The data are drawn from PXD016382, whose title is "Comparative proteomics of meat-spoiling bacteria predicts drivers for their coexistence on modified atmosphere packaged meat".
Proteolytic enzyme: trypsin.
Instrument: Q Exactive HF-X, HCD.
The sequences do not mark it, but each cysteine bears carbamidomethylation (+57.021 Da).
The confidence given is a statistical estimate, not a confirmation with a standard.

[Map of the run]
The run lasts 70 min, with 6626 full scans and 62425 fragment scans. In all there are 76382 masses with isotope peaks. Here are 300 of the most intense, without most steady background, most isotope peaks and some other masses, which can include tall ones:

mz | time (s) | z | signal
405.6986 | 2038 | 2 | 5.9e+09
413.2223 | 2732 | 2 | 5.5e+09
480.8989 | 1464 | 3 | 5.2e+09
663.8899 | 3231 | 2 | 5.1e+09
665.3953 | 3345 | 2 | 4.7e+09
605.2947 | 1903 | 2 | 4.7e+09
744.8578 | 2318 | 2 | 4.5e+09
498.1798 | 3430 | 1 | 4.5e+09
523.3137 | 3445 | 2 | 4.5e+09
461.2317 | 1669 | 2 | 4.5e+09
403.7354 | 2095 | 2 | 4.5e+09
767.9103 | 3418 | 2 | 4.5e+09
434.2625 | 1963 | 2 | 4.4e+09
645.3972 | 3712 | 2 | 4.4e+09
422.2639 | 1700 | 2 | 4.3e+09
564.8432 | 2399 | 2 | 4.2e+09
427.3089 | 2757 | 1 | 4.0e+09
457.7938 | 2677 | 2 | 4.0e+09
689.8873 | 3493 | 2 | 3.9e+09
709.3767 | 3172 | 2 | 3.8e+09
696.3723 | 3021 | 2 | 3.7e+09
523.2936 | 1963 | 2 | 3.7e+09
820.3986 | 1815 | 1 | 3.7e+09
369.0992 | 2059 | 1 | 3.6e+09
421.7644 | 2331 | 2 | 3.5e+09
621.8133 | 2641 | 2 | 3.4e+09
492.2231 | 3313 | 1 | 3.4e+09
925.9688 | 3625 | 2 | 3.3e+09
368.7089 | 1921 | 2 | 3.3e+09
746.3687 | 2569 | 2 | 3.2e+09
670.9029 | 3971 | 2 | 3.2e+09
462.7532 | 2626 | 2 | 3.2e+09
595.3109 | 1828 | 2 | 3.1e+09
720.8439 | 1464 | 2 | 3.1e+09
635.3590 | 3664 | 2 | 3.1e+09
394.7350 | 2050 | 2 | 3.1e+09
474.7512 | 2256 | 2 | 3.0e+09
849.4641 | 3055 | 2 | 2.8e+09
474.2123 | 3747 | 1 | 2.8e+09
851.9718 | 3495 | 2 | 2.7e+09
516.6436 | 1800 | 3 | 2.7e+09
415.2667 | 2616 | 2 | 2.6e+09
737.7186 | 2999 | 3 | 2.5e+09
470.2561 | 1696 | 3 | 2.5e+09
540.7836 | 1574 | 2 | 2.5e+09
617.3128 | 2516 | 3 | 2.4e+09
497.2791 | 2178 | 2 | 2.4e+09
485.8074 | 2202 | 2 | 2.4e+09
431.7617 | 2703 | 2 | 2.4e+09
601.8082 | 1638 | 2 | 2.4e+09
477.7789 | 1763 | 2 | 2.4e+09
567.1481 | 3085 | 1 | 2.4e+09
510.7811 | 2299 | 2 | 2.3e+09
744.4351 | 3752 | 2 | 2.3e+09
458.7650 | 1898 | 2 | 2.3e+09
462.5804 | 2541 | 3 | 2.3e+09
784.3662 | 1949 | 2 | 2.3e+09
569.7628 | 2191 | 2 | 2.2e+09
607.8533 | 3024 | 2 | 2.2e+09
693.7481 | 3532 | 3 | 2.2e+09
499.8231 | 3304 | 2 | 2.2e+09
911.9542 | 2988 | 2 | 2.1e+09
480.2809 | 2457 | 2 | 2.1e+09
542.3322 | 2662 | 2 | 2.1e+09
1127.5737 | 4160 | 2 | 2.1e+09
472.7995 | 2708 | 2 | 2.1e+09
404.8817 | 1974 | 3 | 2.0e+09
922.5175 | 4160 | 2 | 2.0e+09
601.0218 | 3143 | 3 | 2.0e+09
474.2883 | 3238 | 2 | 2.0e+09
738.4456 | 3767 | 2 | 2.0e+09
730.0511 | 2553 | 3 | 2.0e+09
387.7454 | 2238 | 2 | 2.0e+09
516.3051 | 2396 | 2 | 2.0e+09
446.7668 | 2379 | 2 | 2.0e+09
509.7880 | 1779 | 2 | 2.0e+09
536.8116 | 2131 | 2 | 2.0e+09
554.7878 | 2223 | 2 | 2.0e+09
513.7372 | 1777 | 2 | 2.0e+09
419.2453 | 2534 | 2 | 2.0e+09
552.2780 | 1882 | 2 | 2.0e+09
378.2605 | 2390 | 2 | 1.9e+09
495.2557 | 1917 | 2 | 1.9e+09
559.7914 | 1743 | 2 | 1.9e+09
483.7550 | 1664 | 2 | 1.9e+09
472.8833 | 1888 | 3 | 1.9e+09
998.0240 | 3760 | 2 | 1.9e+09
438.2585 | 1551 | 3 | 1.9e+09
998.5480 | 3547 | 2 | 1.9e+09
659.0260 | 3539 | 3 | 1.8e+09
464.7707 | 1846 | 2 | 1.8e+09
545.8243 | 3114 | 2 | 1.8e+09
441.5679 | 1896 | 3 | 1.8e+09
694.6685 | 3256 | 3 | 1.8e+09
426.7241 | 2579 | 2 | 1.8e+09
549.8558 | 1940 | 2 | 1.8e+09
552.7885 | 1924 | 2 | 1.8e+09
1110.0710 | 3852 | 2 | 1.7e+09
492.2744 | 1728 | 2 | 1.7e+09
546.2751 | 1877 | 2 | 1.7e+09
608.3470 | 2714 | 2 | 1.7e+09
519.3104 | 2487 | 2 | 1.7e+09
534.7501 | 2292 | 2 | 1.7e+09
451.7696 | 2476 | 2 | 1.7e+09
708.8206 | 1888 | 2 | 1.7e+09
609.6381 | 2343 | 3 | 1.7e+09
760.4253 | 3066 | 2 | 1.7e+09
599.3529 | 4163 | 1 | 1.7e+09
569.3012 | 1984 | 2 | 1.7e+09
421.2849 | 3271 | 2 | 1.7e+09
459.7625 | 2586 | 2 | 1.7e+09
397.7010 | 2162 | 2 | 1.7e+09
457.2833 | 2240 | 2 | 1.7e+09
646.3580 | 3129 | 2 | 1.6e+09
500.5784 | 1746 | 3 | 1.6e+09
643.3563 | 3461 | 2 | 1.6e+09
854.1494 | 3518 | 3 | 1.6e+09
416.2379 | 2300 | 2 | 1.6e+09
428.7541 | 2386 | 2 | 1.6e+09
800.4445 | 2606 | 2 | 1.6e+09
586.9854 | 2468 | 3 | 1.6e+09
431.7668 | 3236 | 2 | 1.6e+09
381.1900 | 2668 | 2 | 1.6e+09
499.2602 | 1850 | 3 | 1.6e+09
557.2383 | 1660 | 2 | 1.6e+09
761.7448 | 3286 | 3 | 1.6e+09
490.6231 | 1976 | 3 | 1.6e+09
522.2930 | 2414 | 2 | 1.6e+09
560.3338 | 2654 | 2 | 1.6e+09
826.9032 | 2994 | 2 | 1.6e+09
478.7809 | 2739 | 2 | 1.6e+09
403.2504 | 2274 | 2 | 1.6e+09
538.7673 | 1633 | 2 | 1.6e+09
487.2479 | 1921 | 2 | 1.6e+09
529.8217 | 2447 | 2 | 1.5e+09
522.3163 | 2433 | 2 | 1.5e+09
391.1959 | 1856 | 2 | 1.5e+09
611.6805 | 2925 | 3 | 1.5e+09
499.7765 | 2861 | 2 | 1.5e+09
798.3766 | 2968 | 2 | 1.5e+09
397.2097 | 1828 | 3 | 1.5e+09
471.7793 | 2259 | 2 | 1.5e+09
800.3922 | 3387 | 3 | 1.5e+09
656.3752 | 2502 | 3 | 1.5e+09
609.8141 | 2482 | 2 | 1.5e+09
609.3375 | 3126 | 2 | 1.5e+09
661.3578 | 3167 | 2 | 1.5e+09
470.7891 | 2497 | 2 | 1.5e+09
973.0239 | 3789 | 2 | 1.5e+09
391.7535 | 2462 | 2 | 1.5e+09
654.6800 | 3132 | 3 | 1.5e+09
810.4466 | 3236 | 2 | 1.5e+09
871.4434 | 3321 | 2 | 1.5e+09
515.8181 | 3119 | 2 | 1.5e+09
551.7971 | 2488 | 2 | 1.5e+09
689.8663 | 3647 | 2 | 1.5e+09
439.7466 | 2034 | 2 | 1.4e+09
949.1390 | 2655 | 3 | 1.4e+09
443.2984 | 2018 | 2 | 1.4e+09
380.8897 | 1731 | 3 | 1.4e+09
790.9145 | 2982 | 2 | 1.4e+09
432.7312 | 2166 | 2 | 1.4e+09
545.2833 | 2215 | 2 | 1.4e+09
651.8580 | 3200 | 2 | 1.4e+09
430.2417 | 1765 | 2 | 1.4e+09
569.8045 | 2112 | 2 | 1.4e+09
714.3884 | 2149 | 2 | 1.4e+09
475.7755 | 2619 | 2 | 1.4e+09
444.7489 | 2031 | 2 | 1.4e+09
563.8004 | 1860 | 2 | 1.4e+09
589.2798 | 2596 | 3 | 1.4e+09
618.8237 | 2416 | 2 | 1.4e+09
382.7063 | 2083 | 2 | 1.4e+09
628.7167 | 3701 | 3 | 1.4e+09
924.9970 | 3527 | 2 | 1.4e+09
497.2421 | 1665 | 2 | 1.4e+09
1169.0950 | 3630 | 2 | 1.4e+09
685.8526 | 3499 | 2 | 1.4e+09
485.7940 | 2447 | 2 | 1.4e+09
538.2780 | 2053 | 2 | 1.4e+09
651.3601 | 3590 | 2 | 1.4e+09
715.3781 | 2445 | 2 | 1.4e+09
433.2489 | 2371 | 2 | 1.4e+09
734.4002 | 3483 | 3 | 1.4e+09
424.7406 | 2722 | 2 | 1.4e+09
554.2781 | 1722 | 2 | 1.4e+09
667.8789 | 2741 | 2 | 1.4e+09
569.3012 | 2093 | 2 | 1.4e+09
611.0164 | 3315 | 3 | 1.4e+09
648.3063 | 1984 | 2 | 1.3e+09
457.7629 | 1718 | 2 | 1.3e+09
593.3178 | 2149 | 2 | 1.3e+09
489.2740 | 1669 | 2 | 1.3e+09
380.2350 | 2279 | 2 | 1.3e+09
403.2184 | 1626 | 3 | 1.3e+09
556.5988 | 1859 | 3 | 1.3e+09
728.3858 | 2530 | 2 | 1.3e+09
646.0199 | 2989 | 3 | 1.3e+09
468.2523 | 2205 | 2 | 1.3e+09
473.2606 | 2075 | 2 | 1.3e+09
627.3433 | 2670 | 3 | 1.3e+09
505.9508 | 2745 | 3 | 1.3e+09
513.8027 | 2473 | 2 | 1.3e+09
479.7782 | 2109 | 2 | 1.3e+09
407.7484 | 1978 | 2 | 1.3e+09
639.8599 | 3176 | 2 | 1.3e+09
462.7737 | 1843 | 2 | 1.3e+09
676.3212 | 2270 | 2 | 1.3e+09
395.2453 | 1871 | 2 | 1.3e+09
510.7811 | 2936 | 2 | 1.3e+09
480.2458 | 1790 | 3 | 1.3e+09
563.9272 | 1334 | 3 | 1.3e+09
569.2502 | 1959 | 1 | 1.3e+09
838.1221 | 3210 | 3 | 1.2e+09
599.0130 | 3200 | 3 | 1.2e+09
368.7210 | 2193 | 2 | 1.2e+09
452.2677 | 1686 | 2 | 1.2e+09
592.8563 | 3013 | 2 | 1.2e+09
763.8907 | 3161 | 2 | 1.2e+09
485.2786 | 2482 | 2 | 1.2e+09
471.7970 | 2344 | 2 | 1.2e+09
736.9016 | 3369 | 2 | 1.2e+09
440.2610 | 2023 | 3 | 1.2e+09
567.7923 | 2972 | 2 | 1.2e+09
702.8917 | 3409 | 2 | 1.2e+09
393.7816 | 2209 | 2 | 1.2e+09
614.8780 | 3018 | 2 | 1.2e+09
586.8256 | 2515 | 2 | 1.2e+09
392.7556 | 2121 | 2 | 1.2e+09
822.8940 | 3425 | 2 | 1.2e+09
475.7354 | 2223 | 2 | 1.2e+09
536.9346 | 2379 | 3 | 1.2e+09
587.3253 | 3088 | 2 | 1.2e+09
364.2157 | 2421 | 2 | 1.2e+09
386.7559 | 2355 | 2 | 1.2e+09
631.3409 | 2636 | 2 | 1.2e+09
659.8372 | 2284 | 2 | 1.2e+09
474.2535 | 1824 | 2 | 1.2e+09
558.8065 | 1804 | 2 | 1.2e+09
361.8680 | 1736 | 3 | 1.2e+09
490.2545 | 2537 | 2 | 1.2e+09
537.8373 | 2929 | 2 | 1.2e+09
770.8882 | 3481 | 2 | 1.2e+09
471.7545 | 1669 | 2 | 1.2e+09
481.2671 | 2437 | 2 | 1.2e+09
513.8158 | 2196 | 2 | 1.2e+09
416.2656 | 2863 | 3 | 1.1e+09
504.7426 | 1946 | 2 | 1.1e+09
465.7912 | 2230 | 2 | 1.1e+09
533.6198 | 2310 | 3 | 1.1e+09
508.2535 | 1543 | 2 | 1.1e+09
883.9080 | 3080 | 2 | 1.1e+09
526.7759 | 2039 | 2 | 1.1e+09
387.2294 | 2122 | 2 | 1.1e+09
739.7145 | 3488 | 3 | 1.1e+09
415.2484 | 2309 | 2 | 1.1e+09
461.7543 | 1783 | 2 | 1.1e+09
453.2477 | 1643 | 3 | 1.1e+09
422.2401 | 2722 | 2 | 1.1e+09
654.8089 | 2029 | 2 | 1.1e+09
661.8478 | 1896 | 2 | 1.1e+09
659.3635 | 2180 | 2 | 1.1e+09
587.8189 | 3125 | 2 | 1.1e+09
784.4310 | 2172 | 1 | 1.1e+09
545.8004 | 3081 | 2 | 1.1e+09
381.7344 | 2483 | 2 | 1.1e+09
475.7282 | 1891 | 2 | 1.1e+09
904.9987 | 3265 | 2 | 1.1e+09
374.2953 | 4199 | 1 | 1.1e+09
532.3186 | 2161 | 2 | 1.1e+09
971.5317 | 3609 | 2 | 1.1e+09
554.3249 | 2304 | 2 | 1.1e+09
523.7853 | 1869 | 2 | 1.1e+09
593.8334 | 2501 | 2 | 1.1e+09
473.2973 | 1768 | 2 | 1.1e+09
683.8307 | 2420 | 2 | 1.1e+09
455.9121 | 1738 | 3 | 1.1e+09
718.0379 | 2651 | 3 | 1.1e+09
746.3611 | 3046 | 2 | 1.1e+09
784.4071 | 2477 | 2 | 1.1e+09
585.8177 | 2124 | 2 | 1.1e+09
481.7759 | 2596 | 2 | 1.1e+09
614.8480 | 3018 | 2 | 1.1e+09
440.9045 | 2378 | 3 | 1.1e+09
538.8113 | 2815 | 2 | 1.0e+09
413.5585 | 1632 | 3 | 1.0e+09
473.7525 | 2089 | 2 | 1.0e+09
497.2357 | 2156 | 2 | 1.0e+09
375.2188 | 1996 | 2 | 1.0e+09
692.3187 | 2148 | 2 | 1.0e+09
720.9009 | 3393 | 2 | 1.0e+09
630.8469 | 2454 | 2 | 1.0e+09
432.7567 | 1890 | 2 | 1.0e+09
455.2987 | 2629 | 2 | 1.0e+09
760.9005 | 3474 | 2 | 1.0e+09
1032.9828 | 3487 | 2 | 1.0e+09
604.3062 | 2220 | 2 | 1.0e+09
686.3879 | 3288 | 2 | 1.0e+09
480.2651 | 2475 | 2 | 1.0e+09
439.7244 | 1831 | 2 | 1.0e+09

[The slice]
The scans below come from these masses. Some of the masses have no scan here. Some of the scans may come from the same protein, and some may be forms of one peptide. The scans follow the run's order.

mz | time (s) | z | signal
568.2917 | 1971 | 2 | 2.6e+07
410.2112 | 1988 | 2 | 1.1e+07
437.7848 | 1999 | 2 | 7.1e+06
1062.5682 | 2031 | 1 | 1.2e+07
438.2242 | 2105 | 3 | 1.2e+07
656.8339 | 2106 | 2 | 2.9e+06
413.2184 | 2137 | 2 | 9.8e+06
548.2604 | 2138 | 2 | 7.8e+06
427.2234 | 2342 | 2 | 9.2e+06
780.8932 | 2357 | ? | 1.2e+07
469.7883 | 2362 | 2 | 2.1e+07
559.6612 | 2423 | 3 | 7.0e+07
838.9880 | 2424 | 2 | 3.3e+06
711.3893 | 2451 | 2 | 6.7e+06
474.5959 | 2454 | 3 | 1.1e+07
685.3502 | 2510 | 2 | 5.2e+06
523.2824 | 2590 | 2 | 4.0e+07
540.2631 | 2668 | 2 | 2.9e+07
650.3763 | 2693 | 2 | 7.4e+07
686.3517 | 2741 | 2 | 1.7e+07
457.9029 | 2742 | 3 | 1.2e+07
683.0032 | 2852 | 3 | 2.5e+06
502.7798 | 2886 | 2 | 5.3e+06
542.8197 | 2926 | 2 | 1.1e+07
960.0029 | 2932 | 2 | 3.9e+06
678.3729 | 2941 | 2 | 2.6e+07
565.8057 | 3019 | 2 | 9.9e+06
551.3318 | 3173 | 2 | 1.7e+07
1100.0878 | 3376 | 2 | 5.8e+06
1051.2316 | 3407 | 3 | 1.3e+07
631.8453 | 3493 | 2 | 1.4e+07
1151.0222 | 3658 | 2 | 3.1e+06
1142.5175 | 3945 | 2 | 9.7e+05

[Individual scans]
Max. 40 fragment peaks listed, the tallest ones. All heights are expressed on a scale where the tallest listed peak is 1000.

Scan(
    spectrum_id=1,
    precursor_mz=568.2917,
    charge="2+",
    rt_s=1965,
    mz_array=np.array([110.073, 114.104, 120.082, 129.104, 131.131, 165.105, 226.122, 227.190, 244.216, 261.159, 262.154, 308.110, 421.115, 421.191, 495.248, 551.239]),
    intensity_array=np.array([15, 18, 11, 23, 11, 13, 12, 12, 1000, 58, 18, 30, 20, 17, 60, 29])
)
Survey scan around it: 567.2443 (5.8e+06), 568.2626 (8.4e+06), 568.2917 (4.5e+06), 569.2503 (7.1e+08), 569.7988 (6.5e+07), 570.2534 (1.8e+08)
Likeliest peptide: NKDQAMGMLK
P(correct): 60%
Runners-up: something else (40%)
Protein: Peptide chain release factor 2 (prfB, A0AAW9K2R8), if the peptide is right
What each peak is: 226.122 b2-NH3

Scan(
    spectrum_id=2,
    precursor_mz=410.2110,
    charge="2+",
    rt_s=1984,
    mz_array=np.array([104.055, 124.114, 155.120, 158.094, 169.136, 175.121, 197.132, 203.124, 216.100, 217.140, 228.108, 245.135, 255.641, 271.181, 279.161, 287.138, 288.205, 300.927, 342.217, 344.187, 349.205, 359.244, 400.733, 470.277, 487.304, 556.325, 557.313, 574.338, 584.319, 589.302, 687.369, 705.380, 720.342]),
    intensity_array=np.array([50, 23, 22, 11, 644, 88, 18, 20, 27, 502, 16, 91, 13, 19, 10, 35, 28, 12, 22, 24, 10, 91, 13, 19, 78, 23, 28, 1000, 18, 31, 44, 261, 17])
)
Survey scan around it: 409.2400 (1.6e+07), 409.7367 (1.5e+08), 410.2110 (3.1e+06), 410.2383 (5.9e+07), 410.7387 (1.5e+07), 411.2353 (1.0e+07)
Likeliest peptide: VMDELGR
P(correct): 90%
Runners-up: nothing close
Protein: Sugar-binding domain-containing protein (RAK27_08495, A0AAW9JPX4)
What each peak is: 104.055 immonium M | 158.094 y1-NH3 | 175.121 y1 | 203.124 a2 | 589.302 y5 | 720.342 y6

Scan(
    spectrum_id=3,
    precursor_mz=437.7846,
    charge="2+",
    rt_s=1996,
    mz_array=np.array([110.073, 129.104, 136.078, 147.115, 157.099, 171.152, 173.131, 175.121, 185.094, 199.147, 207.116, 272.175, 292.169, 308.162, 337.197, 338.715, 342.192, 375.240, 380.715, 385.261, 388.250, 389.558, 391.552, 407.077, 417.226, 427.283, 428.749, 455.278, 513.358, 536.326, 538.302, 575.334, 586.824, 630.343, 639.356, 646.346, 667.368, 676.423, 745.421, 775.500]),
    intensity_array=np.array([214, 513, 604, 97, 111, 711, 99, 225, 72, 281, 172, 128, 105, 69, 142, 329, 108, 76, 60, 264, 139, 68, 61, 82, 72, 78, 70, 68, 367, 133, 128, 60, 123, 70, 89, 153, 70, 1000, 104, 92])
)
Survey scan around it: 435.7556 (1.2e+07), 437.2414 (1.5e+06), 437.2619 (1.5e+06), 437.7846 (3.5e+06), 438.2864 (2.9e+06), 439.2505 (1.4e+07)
Likeliest peptide: VVYKIPR
P(correct): 99%
Runners-up: nothing close
Protein: Sugar-binding domain-containing protein (RAK27_08495, A0AAW9JPX4)
What each peak is: 136.078 immonium Y | 171.152 a2 | 175.121 y1 | 199.147 b2 | 272.175 y2 | 292.169 YK internal | 338.715 y5²⁺ | 385.261 y3 | 388.250 y6²⁺ | 513.358 y4 | 676.423 y5 | 775.500 y6

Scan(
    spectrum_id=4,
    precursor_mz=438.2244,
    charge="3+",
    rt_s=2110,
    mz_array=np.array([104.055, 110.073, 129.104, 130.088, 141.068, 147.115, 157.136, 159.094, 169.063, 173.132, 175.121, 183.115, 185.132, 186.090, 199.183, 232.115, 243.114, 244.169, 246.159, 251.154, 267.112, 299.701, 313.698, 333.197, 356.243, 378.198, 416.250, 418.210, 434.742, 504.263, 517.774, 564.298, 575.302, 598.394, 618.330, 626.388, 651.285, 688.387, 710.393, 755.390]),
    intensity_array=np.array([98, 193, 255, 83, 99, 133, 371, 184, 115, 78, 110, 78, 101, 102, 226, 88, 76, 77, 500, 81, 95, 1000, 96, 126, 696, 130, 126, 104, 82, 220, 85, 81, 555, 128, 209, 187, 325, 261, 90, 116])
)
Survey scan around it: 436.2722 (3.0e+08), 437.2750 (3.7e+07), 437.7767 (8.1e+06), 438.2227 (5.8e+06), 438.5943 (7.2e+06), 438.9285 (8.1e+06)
Likeliest peptide: ANCVLHSIGDAR
P(correct): 99%
Runners-up: nothing close
Protein: Sugar-binding domain-containing protein (RAK27_08495, A0AAW9JPX4)
What each peak is: 110.073 immonium H | 169.063 b2-NH3 | 175.121 y1 | 186.090 b2 | 246.159 y2 | 378.198 y7²⁺ | 418.210 y4 | 434.742 y8²⁺ | 564.298 y10²⁺ | 618.330 y6 | 755.390 y7
Probable second peptide in the scan: MRKPIIAGNWK/3 at m/z 438.59, with 147.115 y1 | 333.197 y2 | 416.250 b3 | 504.263 y4 | 575.302 y5 | 626.388 b5 | 688.387 y6

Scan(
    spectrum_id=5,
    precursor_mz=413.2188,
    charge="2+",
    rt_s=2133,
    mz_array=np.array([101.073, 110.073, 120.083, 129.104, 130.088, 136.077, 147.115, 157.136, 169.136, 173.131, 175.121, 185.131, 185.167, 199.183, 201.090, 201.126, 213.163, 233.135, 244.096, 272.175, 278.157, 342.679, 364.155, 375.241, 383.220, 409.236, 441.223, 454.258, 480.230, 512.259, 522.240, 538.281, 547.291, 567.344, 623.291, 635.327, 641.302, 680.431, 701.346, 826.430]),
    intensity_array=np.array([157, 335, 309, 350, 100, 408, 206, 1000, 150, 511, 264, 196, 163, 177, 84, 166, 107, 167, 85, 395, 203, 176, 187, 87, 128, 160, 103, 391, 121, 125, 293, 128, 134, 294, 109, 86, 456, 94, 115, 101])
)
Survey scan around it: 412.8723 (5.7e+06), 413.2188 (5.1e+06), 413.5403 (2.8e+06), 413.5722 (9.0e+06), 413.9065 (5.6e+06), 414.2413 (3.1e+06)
Likeliest peptide: AIEAYMK
P(correct): 99%
Runners-up: nothing close
Protein: Sugar-binding domain-containing protein (RAK27_08495, A0AAW9JPX4)
What each peak is: 129.104 y1-H2O | 130.088 y1-NH3 | 136.077 immonium Y | 147.115 y1 | 157.136 a2 | 185.131 b2 | 278.157 y2 | 364.155 EAY internal | 441.223 y3 | 512.259 y4 | 623.291 y5-H2O | 641.302 y5

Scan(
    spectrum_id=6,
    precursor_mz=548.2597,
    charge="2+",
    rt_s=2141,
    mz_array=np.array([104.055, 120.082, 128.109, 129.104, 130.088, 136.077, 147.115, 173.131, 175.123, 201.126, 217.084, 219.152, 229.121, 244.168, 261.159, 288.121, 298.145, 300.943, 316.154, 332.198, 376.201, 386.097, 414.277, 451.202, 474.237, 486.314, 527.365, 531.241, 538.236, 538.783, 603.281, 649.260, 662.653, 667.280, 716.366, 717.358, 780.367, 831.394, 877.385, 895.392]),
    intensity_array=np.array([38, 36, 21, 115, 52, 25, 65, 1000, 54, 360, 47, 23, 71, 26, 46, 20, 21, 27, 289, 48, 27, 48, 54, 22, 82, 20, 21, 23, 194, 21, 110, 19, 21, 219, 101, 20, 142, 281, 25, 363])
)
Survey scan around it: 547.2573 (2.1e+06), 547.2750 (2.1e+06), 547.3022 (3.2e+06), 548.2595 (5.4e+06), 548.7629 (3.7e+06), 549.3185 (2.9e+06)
Likeliest peptide: SLDLESM[Oxidation]ER
P(correct): 99%
Runners-up: nothing close
Protein: Peptide chain release factor 2 (prfB, A0AAW9K2R8)
What each peak is: 104.055 immonium M | 173.131 a2 | 175.123 y1 | 201.126 b2 | 217.084 ES internal | 229.121 LD internal | 298.145 b3-H2O | 316.154 b3 | 451.202 y3 | 474.237 y4-CH4SO | 538.236 y4 | 603.281 y5-CH4SO | 667.280 y5 | 716.366 y6-CH4SO | 780.367 y6 | 831.394 y7-CH4SO | 877.385 y7-H2O | 895.392 y7

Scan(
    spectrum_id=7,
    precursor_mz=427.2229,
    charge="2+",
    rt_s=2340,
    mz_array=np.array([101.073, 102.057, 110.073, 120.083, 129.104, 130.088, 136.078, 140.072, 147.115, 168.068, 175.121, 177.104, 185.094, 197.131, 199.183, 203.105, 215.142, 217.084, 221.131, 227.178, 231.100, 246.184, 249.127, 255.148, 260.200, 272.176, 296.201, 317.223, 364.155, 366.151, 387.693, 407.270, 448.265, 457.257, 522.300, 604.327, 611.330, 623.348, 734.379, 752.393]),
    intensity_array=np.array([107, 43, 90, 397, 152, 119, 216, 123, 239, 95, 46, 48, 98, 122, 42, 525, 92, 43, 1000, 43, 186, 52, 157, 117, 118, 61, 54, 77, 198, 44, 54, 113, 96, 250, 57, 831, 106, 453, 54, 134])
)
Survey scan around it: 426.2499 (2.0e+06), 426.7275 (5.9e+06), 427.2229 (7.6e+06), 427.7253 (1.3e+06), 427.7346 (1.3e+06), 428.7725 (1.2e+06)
Likeliest peptide: TETDFLK
P(correct): 99%
Runners-up: nothing close
Protein: Sugar-binding domain-containing protein (RAK27_08495, A0AAW9JPX4)
What each peak is: 102.057 immonium E | 120.083 immonium F | 129.104 y1-H2O | 130.088 y1-NH3 | 147.115 y1 | 203.105 a2 | 231.100 b2 | 260.200 y2 | 364.155 TDF internal | 407.270 y3 | 522.300 y4 | 623.348 y5 | 734.379 y6-H2O | 752.393 y6

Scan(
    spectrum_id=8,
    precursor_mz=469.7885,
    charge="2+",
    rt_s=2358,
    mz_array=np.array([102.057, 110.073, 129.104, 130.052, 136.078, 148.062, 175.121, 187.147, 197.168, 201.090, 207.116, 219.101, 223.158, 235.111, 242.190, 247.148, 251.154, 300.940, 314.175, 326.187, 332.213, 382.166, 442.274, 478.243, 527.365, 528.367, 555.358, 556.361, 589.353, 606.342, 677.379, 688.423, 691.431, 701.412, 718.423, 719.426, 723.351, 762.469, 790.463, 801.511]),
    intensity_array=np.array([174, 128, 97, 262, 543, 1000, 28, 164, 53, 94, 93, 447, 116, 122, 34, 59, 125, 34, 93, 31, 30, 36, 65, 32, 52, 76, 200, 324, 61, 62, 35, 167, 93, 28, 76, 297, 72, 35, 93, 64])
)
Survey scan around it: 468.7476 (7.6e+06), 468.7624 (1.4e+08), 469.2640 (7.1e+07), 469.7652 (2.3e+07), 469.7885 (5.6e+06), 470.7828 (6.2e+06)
Likeliest peptide: HLVFVPAR
P(correct): 90%
Runners-up: nothing close
Protein: Sugar-binding domain-containing protein (RAK27_08495, A0AAW9JPX4)
What each peak is: 110.073 immonium H | 175.121 y1 | 223.158 a2 | 251.154 b2 | 326.187 y3-NH3 | 332.213 b3-H2O | 589.353 y5 | 688.423 y6 | 801.511 y7
Probable second peptide in the scan: KLEAIYAE/2 at m/z 468.76, with 148.062 y1 | 219.101 y2 | 242.190 b2 | 382.166 y3 | 442.274 b4 | 555.358 b5 | 718.423 b6

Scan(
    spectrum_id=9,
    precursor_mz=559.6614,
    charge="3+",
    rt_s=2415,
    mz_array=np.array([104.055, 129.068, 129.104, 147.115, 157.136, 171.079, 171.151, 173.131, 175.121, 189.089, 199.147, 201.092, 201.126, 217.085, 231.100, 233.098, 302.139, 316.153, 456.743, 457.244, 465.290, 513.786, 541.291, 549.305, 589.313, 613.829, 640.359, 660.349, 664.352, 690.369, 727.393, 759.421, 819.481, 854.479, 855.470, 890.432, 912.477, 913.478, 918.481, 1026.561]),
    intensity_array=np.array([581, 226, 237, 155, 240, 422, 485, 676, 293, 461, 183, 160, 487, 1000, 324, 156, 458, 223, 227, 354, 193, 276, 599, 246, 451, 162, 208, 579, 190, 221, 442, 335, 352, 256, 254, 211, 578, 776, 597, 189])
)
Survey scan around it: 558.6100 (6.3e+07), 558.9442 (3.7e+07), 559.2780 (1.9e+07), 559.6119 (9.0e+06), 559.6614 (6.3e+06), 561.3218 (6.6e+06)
Likeliest peptide: ITHLPTGVVVASQAQR
P(correct): 90%
Runners-up: nothing close
Protein: Peptide chain release factor 2 (prfB, A0AAW9K2R8)
What each peak is: 175.121 y1 | 465.290 b4 | 589.313 y5 | 660.349 y6 | 759.421 y7 | 819.481 b8
Probable second peptide in the scan: TDMTEAIGQSVGHTAR/3 at m/z 558.61, with 217.085 b2 | 541.291 y5 | 640.359 y6 | 727.393 y7 | 912.477 y9

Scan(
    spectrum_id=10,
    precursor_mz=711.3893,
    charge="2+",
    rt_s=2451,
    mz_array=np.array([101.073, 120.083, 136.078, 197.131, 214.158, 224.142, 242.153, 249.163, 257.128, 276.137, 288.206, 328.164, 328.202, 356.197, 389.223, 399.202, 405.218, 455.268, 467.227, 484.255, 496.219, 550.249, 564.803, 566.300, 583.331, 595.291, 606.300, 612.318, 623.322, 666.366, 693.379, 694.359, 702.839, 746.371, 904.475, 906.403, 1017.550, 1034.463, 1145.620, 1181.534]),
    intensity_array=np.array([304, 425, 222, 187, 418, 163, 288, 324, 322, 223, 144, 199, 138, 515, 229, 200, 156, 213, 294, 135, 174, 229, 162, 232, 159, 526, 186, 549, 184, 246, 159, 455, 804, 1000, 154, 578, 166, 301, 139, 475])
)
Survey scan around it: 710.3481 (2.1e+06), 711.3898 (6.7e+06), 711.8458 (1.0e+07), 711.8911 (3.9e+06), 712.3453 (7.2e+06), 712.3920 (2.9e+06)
Likeliest peptide: LYQLELEEKEK
P(correct): 90%
Runners-up: nothing close
Protein: Peptide chain release factor 2 (prfB, A0AAW9K2R8)
What each peak is: 136.078 immonium Y | 249.163 a2 | 405.218 b3 | 564.803 b9-H2O²⁺ | 904.475 y7 | 1017.550 y8 | 1145.620 y9

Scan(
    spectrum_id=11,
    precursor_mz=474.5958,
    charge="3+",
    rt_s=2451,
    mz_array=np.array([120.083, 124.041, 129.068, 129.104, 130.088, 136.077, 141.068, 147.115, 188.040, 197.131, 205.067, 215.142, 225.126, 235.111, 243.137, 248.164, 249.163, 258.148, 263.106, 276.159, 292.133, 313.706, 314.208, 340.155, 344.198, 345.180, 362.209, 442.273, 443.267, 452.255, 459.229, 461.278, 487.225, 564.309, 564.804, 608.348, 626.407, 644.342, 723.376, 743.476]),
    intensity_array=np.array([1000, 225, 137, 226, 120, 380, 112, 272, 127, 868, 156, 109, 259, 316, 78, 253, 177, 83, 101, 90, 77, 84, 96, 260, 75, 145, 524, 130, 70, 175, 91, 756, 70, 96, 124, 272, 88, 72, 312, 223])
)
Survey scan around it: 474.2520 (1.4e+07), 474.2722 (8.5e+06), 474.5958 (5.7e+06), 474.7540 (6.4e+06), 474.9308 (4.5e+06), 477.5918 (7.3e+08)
Likeliest peptide: LYQLELEEKEK
P(correct): 60%
Runners-up: something else (40%)
Protein: Peptide chain release factor 2 (prfB, A0AAW9K2R8), if the peptide is right
What each peak is: 130.088 y1-NH3 | 136.077 immonium Y | 147.115 y1 | 249.163 a2 | 258.148 y2-H2O | 276.159 y2 | 564.309 y9-H2O²⁺ | 564.804 b9-H2O²⁺

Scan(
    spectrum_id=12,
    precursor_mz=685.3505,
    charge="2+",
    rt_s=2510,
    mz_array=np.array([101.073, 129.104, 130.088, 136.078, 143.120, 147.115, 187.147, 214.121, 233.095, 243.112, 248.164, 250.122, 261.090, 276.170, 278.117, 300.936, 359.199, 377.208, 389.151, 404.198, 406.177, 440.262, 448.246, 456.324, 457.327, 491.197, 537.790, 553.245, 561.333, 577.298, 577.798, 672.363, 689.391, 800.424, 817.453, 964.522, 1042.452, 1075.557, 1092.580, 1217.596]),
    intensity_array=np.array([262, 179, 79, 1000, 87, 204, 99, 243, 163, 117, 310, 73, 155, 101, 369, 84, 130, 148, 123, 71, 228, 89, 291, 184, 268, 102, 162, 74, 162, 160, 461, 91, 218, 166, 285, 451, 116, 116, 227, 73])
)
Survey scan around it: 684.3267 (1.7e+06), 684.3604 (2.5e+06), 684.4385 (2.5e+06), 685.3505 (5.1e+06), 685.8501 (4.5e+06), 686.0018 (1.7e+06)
Likeliest peptide: YNQFQQLAETK
P(correct): 99%
Runners-up: nothing close
Protein: Peptide chain release factor 2 (prfB, A0AAW9K2R8)
What each peak is: 101.073 immonium Q | 129.104 y1-H2O | 130.088 y1-NH3 | 136.078 immonium Y | 147.115 y1 | 243.112 NQ internal | 248.164 y2 | 250.122 a2 | 261.090 b2-NH3 | 278.117 b2 | 359.199 y3-H2O | 377.208 y3 | 389.151 b3-NH3 | 404.198 QFQ internal | 406.177 b3 | 448.246 y4 | 537.790 y9-H2O²⁺ | 553.245 b4 | 561.333 y5 | 672.363 y6-NH3 | 689.391 y6 | 800.424 y7-NH3 | 817.453 y7 | 964.522 y8 | 1075.557 y9-NH3 | 1092.580 y9

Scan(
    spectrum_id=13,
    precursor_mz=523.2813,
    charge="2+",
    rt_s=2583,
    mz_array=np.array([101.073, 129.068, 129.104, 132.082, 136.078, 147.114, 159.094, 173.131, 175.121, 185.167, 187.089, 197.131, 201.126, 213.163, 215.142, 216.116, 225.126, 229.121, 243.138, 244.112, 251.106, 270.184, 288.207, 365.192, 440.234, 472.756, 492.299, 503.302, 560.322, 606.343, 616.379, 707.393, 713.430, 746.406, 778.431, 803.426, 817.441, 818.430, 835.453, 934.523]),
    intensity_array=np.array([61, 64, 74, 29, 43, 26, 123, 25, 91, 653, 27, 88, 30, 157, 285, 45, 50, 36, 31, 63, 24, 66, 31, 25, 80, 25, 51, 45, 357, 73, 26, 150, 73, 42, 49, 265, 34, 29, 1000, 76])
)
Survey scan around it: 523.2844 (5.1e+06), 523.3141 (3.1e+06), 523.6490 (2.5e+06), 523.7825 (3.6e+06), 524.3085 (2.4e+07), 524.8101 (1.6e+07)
Likeliest peptide: EIGWGSQIR
P(correct): 99%
Runners-up: nothing close
Protein: Peptide chain release factor 2 (prfB, A0AAW9K2R8)
What each peak is: 101.073 immonium Q | 159.094 immonium W | 175.121 y1 | 215.142 a2 | 225.126 b2-H2O | 243.138 b2 | 288.207 y2 | 365.192 y6-NH3²⁺ | 503.302 y4 | 560.322 y5 | 746.406 y6 | 803.426 y7

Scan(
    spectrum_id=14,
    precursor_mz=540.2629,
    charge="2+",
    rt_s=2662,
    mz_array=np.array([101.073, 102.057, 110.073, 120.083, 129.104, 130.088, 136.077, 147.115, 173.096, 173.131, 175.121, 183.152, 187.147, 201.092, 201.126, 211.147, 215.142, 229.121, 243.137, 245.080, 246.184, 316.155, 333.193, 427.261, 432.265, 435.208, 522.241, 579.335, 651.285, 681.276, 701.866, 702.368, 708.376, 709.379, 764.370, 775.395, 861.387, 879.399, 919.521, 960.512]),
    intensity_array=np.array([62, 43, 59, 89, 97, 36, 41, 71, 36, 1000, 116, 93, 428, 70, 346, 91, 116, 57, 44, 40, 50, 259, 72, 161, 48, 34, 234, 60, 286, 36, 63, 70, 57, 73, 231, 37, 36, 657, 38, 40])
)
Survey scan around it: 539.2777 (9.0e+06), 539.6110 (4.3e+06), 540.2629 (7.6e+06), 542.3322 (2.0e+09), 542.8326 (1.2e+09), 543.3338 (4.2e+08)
Against scan 6, this peptide measures about 15.99 Da lighter. The peaks in common include scan 6's b2, b3 and y1. Moved by the same mass: that scan's y3 to 435.208, y4 to 522.241, y5 to 651.285, y6 to 764.370, y7 to 879.399.
Likeliest peptide: SLDLESMER
P(correct): 99%
Runners-up: nothing close
Protein: Peptide chain release factor 2 (prfB, A0AAW9K2R8)
What each peak is: 102.057 immonium E | 173.131 a2 | 175.121 y1 | 201.126 b2 | 215.142 LE-CO internal | 229.121 LD internal | 243.137 LE internal | 316.155 b3 | 435.208 y3 | 522.241 y4 | 651.285 y5 | 764.370 y6 | 861.387 y7-H2O | 879.399 y7
Probable second peptide in the scan: QESQHSPIEFVTGR/3 at m/z 538.94, with 333.193 y3 | 432.265 y4 | 579.335 y5 | 708.376 y6

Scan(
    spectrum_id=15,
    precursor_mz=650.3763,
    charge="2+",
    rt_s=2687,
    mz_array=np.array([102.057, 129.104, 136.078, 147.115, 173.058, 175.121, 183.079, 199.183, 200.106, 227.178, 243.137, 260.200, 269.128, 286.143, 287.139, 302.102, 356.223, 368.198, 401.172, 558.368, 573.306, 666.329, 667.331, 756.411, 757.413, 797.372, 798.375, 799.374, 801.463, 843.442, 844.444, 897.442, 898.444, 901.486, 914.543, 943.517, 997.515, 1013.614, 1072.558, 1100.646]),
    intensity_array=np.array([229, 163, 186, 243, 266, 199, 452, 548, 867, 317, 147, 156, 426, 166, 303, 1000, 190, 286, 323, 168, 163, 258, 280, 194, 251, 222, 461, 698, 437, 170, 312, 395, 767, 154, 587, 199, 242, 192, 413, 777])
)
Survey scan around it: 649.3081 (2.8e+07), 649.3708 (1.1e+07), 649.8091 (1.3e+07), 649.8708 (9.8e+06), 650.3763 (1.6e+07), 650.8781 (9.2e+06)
Likeliest peptide: AQSVINEANIIK
P(correct): 99%
Runners-up: nothing close
Protein: Peptide chain release factor 2 (prfB, A0AAW9K2R8)
What each peak is: 102.057 immonium E | 129.104 y1-H2O | 147.115 y1 | 183.079 b2-NH3 | 200.106 b2 | 260.200 y2 | 269.128 b3-H2O | 287.139 b3 | 368.198 b4-H2O | 558.368 y5 | 801.463 y7 | 914.543 y8 | 1013.614 y9 | 1100.646 y10
Probable second peptide in the scan: DGEVVMFENTR/2 at m/z 648.81, with 173.058 b2 | 175.121 y1 | 302.102 b3 | 401.172 b4 | 666.329 y5 | 797.372 y6

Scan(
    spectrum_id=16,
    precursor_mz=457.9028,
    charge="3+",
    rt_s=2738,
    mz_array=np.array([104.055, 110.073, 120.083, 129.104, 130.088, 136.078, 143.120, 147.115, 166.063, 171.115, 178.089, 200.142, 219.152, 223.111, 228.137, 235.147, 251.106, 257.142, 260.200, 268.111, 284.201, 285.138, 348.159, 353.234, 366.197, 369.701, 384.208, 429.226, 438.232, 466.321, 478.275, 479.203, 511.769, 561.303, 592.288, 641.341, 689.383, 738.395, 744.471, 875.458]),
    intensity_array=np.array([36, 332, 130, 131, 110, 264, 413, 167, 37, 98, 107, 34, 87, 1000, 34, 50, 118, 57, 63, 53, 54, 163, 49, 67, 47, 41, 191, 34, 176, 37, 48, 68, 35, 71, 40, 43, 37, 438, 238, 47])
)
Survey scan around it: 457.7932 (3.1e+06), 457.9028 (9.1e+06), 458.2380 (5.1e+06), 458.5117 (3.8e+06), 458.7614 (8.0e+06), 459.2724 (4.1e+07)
Likeliest peptide: SYVFHPYSMIK
P(correct): 99%
Runners-up: nothing close
Protein: Peptide chain release factor 2 (prfB, A0AAW9K2R8)
What each peak is: 104.055 immonium M | 110.073 immonium H | 120.083 immonium F | 129.104 y1-H2O | 130.088 y1-NH3 | 136.078 immonium Y | 147.115 y1 | 223.111 a2 | 251.106 b2 | 257.142 FH-CO internal | 260.200 y2 | 285.138 FH internal | 348.159 PYS internal | 369.701 y6²⁺ | 384.208 VFH internal | 429.226 y7-H2O²⁺ | 438.232 y7²⁺ | 478.275 y4 | 479.203 PYSM internal | 511.769 y8²⁺ | 561.303 y9²⁺ | 592.288 PYSMI internal | 641.341 y5 | 738.395 y6 | 875.458 y7

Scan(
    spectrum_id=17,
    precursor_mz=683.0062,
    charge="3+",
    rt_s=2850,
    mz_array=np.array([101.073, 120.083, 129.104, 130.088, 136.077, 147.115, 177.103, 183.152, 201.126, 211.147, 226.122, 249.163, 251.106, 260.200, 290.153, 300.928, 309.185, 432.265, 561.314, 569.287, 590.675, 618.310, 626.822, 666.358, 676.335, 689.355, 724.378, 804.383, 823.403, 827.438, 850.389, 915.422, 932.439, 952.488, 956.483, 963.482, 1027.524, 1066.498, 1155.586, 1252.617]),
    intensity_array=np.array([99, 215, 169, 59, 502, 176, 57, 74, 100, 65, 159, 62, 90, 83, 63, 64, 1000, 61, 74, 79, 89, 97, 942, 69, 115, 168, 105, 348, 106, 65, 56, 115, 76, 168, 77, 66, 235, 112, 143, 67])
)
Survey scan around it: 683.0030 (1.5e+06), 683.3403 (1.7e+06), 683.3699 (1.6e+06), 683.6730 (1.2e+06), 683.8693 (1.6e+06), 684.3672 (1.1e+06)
Likeliest peptide: GFKVEYLDYQDGDEAGIK
P(correct): 99%
Runners-up: nothing close
Protein: Peptide chain release factor 2 (prfB, A0AAW9K2R8)
What each peak is: 101.073 immonium Q | 120.083 immonium F | 129.104 y1-H2O | 130.088 y1-NH3 | 136.077 immonium Y | 147.115 y1 | 177.103 a2 | 260.200 y2 | 432.265 b4 | 561.314 b5 | 689.355 y7 | 724.378 b6 | 804.383 y8 | 915.422 y9-NH3 | 932.439 y9 | 952.488 b8

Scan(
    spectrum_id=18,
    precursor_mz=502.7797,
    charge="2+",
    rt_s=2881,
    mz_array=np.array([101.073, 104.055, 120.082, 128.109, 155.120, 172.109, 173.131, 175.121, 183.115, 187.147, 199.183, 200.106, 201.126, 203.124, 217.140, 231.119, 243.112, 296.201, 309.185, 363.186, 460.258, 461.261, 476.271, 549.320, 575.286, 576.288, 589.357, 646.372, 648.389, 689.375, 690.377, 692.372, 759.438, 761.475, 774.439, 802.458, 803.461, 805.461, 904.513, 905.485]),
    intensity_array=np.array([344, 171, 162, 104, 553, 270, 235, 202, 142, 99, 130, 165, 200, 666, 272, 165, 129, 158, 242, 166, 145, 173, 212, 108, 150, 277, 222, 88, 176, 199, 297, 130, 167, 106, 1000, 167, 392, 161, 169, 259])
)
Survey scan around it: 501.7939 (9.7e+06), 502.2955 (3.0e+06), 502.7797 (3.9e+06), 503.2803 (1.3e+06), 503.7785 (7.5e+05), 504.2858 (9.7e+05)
Likeliest peptide: VMGQLLGMR
P(correct): 99%
Runners-up: nothing close
Protein: Sugar-binding domain-containing protein (RAK27_08495, A0AAW9JPX4)
What each peak is: 101.073 immonium Q | 104.055 immonium M | 175.121 y1 | 203.124 a2 | 231.119 b2 | 363.186 y3 | 476.271 y4 | 589.357 y5 | 774.439 y7 | 905.485 y8
Probable second peptide in the scan: GGQIVLNFR/2 at m/z 502.30, with 243.112 b3 | 549.320 y4 | 648.389 y5 | 761.475 y6

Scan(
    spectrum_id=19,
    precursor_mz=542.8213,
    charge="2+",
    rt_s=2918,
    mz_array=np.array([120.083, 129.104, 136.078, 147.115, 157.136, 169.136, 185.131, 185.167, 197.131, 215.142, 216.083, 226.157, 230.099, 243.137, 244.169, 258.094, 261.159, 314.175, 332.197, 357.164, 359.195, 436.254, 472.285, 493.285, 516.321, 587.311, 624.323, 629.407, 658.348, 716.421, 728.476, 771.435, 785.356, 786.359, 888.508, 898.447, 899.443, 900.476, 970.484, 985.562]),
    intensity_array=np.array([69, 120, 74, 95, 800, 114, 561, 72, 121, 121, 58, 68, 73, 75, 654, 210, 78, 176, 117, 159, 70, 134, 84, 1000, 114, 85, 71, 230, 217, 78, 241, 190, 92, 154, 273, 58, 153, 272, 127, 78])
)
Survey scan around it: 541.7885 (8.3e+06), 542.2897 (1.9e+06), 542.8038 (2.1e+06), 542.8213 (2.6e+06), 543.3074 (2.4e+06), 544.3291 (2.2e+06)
Likeliest peptide: VPCVLAIAGGK
P(correct): 99%
Runners-up: nothing close
Protein: Sugar-binding domain-containing protein (RAK27_08495, A0AAW9JPX4)
What each peak is: 129.104 y1-H2O | 147.115 y1 | 169.136 a2 | 197.131 b2 | 261.159 y3 | 332.197 y4 | 357.164 b3 | 493.285 y10²⁺ | 516.321 y6 | 629.407 y7 | 728.476 y8 | 888.508 y9 | 985.562 y10

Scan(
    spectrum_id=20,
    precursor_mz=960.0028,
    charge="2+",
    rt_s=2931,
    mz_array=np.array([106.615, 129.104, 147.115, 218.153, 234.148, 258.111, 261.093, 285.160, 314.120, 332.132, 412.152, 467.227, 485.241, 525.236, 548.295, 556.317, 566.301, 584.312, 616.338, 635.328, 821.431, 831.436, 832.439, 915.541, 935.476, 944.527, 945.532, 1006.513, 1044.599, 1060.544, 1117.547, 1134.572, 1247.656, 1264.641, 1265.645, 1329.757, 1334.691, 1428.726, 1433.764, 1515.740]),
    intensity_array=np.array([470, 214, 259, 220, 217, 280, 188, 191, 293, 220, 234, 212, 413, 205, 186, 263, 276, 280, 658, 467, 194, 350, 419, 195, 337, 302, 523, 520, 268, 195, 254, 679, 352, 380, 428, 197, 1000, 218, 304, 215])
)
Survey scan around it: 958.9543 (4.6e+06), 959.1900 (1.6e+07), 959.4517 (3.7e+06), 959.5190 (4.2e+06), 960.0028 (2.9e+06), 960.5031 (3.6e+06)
Likeliest peptide: GGLGEAVSIQANSVSAQMAK picked at isotope +1
P(correct): 99%
Runners-up: nothing close
Protein: Sugar-binding domain-containing protein (RAK27_08495, A0AAW9JPX4)
What each peak is: 129.104 y1-H2O | 147.115 y1 | 218.153 y2 | 258.111 GEA internal | 285.160 b4 | 467.227 b6-H2O | 485.241 b6 | 548.295 y5 | 556.317 a7 | 566.301 b7-H2O | 584.312 b7 | 635.328 y6 | 821.431 y8 | 935.476 y9 | 1006.513 y10 | 1117.547 y11-NH3 | 1134.572 y11 | 1247.656 y12 | 1334.691 y13 | 1433.764 y14

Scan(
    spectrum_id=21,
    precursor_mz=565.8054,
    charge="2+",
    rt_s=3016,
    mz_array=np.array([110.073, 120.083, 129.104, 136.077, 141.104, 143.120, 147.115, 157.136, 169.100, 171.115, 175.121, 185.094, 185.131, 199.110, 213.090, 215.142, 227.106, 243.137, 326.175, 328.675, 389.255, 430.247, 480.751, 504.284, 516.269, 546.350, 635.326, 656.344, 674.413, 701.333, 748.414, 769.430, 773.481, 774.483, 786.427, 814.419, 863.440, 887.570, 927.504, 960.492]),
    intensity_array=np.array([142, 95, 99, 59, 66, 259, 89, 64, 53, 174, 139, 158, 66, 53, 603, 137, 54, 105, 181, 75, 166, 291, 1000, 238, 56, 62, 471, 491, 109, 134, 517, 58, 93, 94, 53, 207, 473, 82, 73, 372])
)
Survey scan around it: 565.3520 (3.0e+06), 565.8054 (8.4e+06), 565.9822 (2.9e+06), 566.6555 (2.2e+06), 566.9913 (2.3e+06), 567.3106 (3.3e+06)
Likeliest peptide: VAPDIMDTLR
P(correct): 99%
Runners-up: nothing close
Protein: Sugar-binding domain-containing protein (RAK27_08495, A0AAW9JPX4)
What each peak is: 141.104 AP-CO internal | 143.120 a2 | 169.100 AP internal | 171.115 b2 | 175.121 y1 | 185.094 PD-CO internal | 213.090 PD internal | 215.142 TL internal | 326.175 PDI internal | 389.255 y3 | 480.751 y8²⁺ | 504.284 y4 | 516.269 y9²⁺ | 635.326 y5 | 748.414 y6 | 863.440 y7 | 960.492 y8

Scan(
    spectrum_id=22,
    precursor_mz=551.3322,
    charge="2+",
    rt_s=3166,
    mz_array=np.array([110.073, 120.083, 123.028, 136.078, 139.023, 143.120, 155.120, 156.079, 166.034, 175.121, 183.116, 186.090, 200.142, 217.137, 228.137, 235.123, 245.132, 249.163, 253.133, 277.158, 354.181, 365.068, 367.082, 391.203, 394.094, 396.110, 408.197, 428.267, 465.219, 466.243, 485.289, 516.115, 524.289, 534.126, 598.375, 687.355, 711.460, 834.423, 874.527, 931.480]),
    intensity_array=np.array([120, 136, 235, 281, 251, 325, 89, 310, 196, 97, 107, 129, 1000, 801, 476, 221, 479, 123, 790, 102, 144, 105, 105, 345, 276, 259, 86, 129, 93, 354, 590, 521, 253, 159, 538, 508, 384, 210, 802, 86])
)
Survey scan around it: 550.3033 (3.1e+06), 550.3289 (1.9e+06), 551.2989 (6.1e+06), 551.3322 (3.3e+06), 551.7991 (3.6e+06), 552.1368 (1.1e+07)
Likeliest peptide: NIYLLGPVGR
P(correct): 99%
Runners-up: nothing close
Protein: Sugar-binding domain-containing protein (RAK27_08495, A0AAW9JPX4)
What each peak is: 136.078 immonium Y | 175.121 y1 | 200.142 a2 | 228.137 b2 | 391.203 b3 | 428.267 y4 | 485.289 y5 | 598.375 y6 | 711.460 y7 | 874.527 y8

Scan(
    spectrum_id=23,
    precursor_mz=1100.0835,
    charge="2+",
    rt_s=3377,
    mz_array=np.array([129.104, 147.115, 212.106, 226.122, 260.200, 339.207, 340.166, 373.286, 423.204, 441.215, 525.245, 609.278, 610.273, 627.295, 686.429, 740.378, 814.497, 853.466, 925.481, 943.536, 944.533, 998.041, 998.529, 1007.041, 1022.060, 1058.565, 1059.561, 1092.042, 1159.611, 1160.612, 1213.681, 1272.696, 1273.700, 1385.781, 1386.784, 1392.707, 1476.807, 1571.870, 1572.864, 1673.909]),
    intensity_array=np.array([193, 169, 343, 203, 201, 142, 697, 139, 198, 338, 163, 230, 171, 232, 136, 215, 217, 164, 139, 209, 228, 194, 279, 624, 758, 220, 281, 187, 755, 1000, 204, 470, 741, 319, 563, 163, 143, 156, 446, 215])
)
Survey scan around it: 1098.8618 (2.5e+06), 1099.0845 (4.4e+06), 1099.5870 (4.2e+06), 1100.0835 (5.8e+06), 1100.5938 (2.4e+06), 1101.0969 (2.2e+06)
Likeliest peptide: NAPNQTWLITDEGAANQILK picked at isotope +2
P(correct): 98%
Runners-up: nothing close
Protein: Sugar-binding domain-containing protein (RAK27_08495, A0AAW9JPX4)
What each peak is: 129.104 y1-H2O | 147.115 y1 | 260.200 y2 | 340.166 PNQ internal | 373.286 y3 | 441.215 PNQT internal | 525.245 b5 | 627.295 PNQTW internal | 686.429 y6 | 740.378 PNQTWL internal | 814.497 y8 | 943.536 y9 | 944.533 y9 M+1 | 1058.565 y10 | 1059.561 y10 M+1 | 1159.611 y11 | 1160.612 y11 M+1 | 1272.696 y12 | 1273.700 y12 M+1 | 1385.781 y13 | 1386.784 y13 M+1 | 1571.870 y14 | 1572.864 y14 M+1

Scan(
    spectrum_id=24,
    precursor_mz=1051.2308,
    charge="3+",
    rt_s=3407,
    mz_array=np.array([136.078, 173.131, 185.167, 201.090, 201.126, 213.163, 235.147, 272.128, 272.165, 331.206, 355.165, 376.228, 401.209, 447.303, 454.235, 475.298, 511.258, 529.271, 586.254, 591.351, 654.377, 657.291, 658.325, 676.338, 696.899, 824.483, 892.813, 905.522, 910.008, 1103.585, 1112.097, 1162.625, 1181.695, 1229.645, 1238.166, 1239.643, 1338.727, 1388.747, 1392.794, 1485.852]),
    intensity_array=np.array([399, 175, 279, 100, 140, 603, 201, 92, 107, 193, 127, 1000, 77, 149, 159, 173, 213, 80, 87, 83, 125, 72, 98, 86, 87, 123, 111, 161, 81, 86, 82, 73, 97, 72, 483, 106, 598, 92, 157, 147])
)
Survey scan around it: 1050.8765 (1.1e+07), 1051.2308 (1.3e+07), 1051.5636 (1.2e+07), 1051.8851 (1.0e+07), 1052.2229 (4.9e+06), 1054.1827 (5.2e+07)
Likeliest peptide: VLYVPEQVSEETYKPLLQEPAVYNTLK picked at isotope +1
P(correct): 70%
Runners-up: VLYVPEQ[Deamidated]VSEETYKPLLQEPAVYNTLK (15%)
The extra dalton could be deamidation or an isotope peak.
Protein: Sugar-binding domain-containing protein (RAK27_08495, A0AAW9JPX4)
What each peak is, taking the likeliest candidate: 136.078 immonium Y | 185.167 a2 | 213.163 b2 | 355.165 PEQ internal | 376.228 b3 | 447.303 a4 | 454.235 VPEQ internal | 475.298 b4 | 905.522 y8 | 1103.585 y19-NH3²⁺ | 1112.097 y19²⁺ | 1162.625 y10 | 1485.852 y13

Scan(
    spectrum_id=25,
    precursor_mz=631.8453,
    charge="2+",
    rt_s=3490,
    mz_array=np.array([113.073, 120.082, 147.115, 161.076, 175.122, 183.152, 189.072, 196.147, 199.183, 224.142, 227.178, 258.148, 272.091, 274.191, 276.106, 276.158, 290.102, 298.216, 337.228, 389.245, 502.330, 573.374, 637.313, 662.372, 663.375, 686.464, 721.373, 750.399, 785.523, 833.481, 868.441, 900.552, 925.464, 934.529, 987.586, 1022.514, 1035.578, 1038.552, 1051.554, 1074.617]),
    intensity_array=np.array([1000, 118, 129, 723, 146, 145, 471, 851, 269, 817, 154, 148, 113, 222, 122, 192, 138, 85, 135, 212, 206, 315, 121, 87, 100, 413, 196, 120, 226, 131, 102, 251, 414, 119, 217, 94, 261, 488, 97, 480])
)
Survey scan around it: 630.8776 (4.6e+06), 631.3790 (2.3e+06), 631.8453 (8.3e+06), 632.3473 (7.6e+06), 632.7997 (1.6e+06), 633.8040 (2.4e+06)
Likeliest peptide: GMSSDVLALIEK
P(correct): 99%
Runners-up: nothing close
Protein: Sugar-binding domain-containing protein (RAK27_08495, A0AAW9JPX4)
What each peak is: 147.115 y1 | 161.076 a2 | 189.072 b2 | 258.148 y2-H2O | 272.091 SSD-H2O internal | 276.106 b3 | 276.158 y2 | 290.102 SSD internal | 298.216 LAL internal | 389.245 y3 | 502.330 y4 | 573.374 y5 | 785.523 y7 | 900.552 y8 | 987.586 y9 | 1074.617 y10

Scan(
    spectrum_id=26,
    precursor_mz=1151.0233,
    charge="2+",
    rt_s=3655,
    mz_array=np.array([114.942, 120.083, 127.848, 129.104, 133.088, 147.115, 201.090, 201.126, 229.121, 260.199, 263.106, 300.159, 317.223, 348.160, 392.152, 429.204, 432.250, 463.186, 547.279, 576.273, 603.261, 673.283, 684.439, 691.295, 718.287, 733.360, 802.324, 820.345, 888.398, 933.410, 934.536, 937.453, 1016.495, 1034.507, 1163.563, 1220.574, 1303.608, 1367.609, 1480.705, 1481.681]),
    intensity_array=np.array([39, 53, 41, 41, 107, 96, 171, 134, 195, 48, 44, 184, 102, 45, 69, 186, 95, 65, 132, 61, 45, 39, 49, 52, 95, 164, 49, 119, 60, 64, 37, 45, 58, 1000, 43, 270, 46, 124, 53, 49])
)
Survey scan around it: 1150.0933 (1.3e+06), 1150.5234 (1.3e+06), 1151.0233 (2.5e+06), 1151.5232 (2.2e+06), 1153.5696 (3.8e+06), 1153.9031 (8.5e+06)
Likeliest peptide: DIAEFDELM[Oxidation]GEPGFWDDGIK picked at isotope +1
P(correct): 99%
Runners-up: nothing close
Protein: Peptide chain release factor 2 (prfB, A0AAW9K2R8)
What each peak is: 120.083 immonium F | 129.104 y1-H2O | 147.115 y1 | 201.090 AE internal | 201.126 a2 | 229.121 b2 | 260.199 y2 | 263.106 FD internal | 300.159 b3 | 317.223 y3 | 348.160 AEF internal | 392.152 EFD internal | 429.204 b4 | 432.250 y4 | 463.186 AEFD internal | 547.279 y5 | 576.273 b5 | 603.261 PGFWD internal | 718.287 PGFWDD internal | 733.360 y6 | 820.345 b7 | 937.453 y8 | 1016.495 y9-H2O | 1034.507 y9 | 1220.574 y11 | 1303.608 y12-CH4SO | 1367.609 y12 | 1480.705 y13

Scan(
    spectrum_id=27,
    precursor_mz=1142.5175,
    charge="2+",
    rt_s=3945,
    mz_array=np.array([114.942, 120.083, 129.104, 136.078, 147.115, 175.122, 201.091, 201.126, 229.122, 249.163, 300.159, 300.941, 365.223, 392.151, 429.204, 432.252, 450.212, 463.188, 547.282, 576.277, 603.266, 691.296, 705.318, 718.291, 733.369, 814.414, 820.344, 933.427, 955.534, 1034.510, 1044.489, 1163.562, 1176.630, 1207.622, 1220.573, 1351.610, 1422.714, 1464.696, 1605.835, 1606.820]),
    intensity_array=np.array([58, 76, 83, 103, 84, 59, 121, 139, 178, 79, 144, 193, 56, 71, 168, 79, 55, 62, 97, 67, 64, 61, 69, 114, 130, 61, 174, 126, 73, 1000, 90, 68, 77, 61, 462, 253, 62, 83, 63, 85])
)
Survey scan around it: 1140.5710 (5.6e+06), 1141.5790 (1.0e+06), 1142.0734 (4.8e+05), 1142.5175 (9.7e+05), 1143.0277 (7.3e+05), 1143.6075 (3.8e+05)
Likeliest peptide: DIAEFDELMGEPGFWDDGIK
P(correct): 90%
Runners-up: nothing close
Protein: Peptide chain release factor 2 (prfB, A0AAW9K2R8)
What each peak is: 120.083 immonium F | 129.104 y1-H2O | 147.115 y1 | 201.091 AE internal | 201.126 a2 | 229.122 b2 | 300.159 b3 | 392.151 EFD internal | 429.204 b4 | 432.252 y4 | 463.188 AEFD internal | 547.282 y5 | 576.277 b5 | 603.266 PGFWD internal | 691.296 b6 | 718.291 PGFWDD internal | 733.369 y6 | 820.344 b7 | 933.427 b8 | 1034.510 y9 | 1163.562 y10 | 1220.573 y11 | 1351.610 y12 | 1464.696 y13

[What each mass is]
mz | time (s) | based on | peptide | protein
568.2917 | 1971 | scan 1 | NKDQAMGMLK (uncertain) | prfB, if the peptide is right
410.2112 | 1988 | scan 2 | VMDELGR | Sugar-binding domain-containing protein (A0AAW9JPX4)
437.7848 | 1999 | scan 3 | VVYKIPR | Sugar-binding domain-containing protein (A0AAW9JPX4)
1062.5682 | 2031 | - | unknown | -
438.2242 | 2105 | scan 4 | ANCVLHSIGDAR | Sugar-binding domain-containing protein (A0AAW9JPX4)
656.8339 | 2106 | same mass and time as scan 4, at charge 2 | ANCVLHSIGDAR | Sugar-binding domain-containing protein (A0AAW9JPX4)
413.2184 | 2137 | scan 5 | AIEAYMK | Sugar-binding domain-containing protein (A0AAW9JPX4)
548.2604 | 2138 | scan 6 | SLDLESM[Oxidation]ER | prfB
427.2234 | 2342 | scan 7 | TETDFLK | Sugar-binding domain-containing protein (A0AAW9JPX4)
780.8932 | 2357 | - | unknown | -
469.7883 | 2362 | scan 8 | HLVFVPAR | Sugar-binding domain-containing protein (A0AAW9JPX4)
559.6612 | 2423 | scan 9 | ITHLPTGVVVASQAQR | prfB
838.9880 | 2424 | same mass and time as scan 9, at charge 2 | ITHLPTGVVVASQAQR | prfB
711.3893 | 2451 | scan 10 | LYQLELEEKEK | prfB
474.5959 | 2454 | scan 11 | LYQLELEEKEK (uncertain) | prfB, if the peptide is right
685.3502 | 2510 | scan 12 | YNQFQQLAETK | prfB
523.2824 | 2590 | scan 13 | EIGWGSQIR | prfB
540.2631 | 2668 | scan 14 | SLDLESMER | prfB
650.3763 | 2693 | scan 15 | AQSVINEANIIK | prfB
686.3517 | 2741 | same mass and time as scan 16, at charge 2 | SYVFHPYSMIK | prfB
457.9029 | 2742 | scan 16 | SYVFHPYSMIK | prfB
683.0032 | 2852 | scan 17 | GFKVEYLDYQDGDEAGIK | prfB
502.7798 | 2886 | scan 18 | VMGQLLGMR | Sugar-binding domain-containing protein (A0AAW9JPX4)
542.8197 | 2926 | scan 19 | VPCVLAIAGGK | Sugar-binding domain-containing protein (A0AAW9JPX4)
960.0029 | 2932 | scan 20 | GGLGEAVSIQANSVSAQMAK picked at isotope +1 | Sugar-binding domain-containing protein (A0AAW9JPX4)
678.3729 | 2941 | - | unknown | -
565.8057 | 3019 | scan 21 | VAPDIMDTLR | Sugar-binding domain-containing protein (A0AAW9JPX4)
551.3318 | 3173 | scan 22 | NIYLLGPVGR | Sugar-binding domain-containing protein (A0AAW9JPX4)
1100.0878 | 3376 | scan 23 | NAPNQTWLITDEGAANQILK picked at isotope +2 | Sugar-binding domain-containing protein (A0AAW9JPX4)
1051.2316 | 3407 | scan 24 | VLYVPEQVSEETYKPLLQEPAVYNTLK picked at isotope +1 (uncertain) | Sugar-binding domain-containing protein (A0AAW9JPX4)
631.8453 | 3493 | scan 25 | GMSSDVLALIEK | Sugar-binding domain-containing protein (A0AAW9JPX4)
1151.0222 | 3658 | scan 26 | DIAEFDELM[Oxidation]GEPGFWDDGIK picked at isotope +1 | prfB
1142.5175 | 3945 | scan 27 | DIAEFDELMGEPGFWDDGIK | prfB

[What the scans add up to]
- Scans 2, 3, 4, 5, 7, 8, 18, 19, 20, 21, 22, 23, 24 and 25: 14 peptides of Sugar-binding domain-containing protein (RAK27_08495, A0AAW9JPX4). These scans cover residues 11-20, 28-37, 53-59, 87-95, 123-129, 170-197, 205-231, 236-247, 254-265, 283-289, 300-310 and 315-341 of its 345 residues.
- Scans 6, 9, 10, 12, 13, 14, 15, 16, 17, 26 and 27: 9 peptides of Peptide chain release factor 2 (prfB, A0AAW9K2R8). These scans cover residues 23-63, 66-76, 159-176, 262-277, 294-304 and 315-334 of its 369 residues. Scans 1 and 11 may belong here too.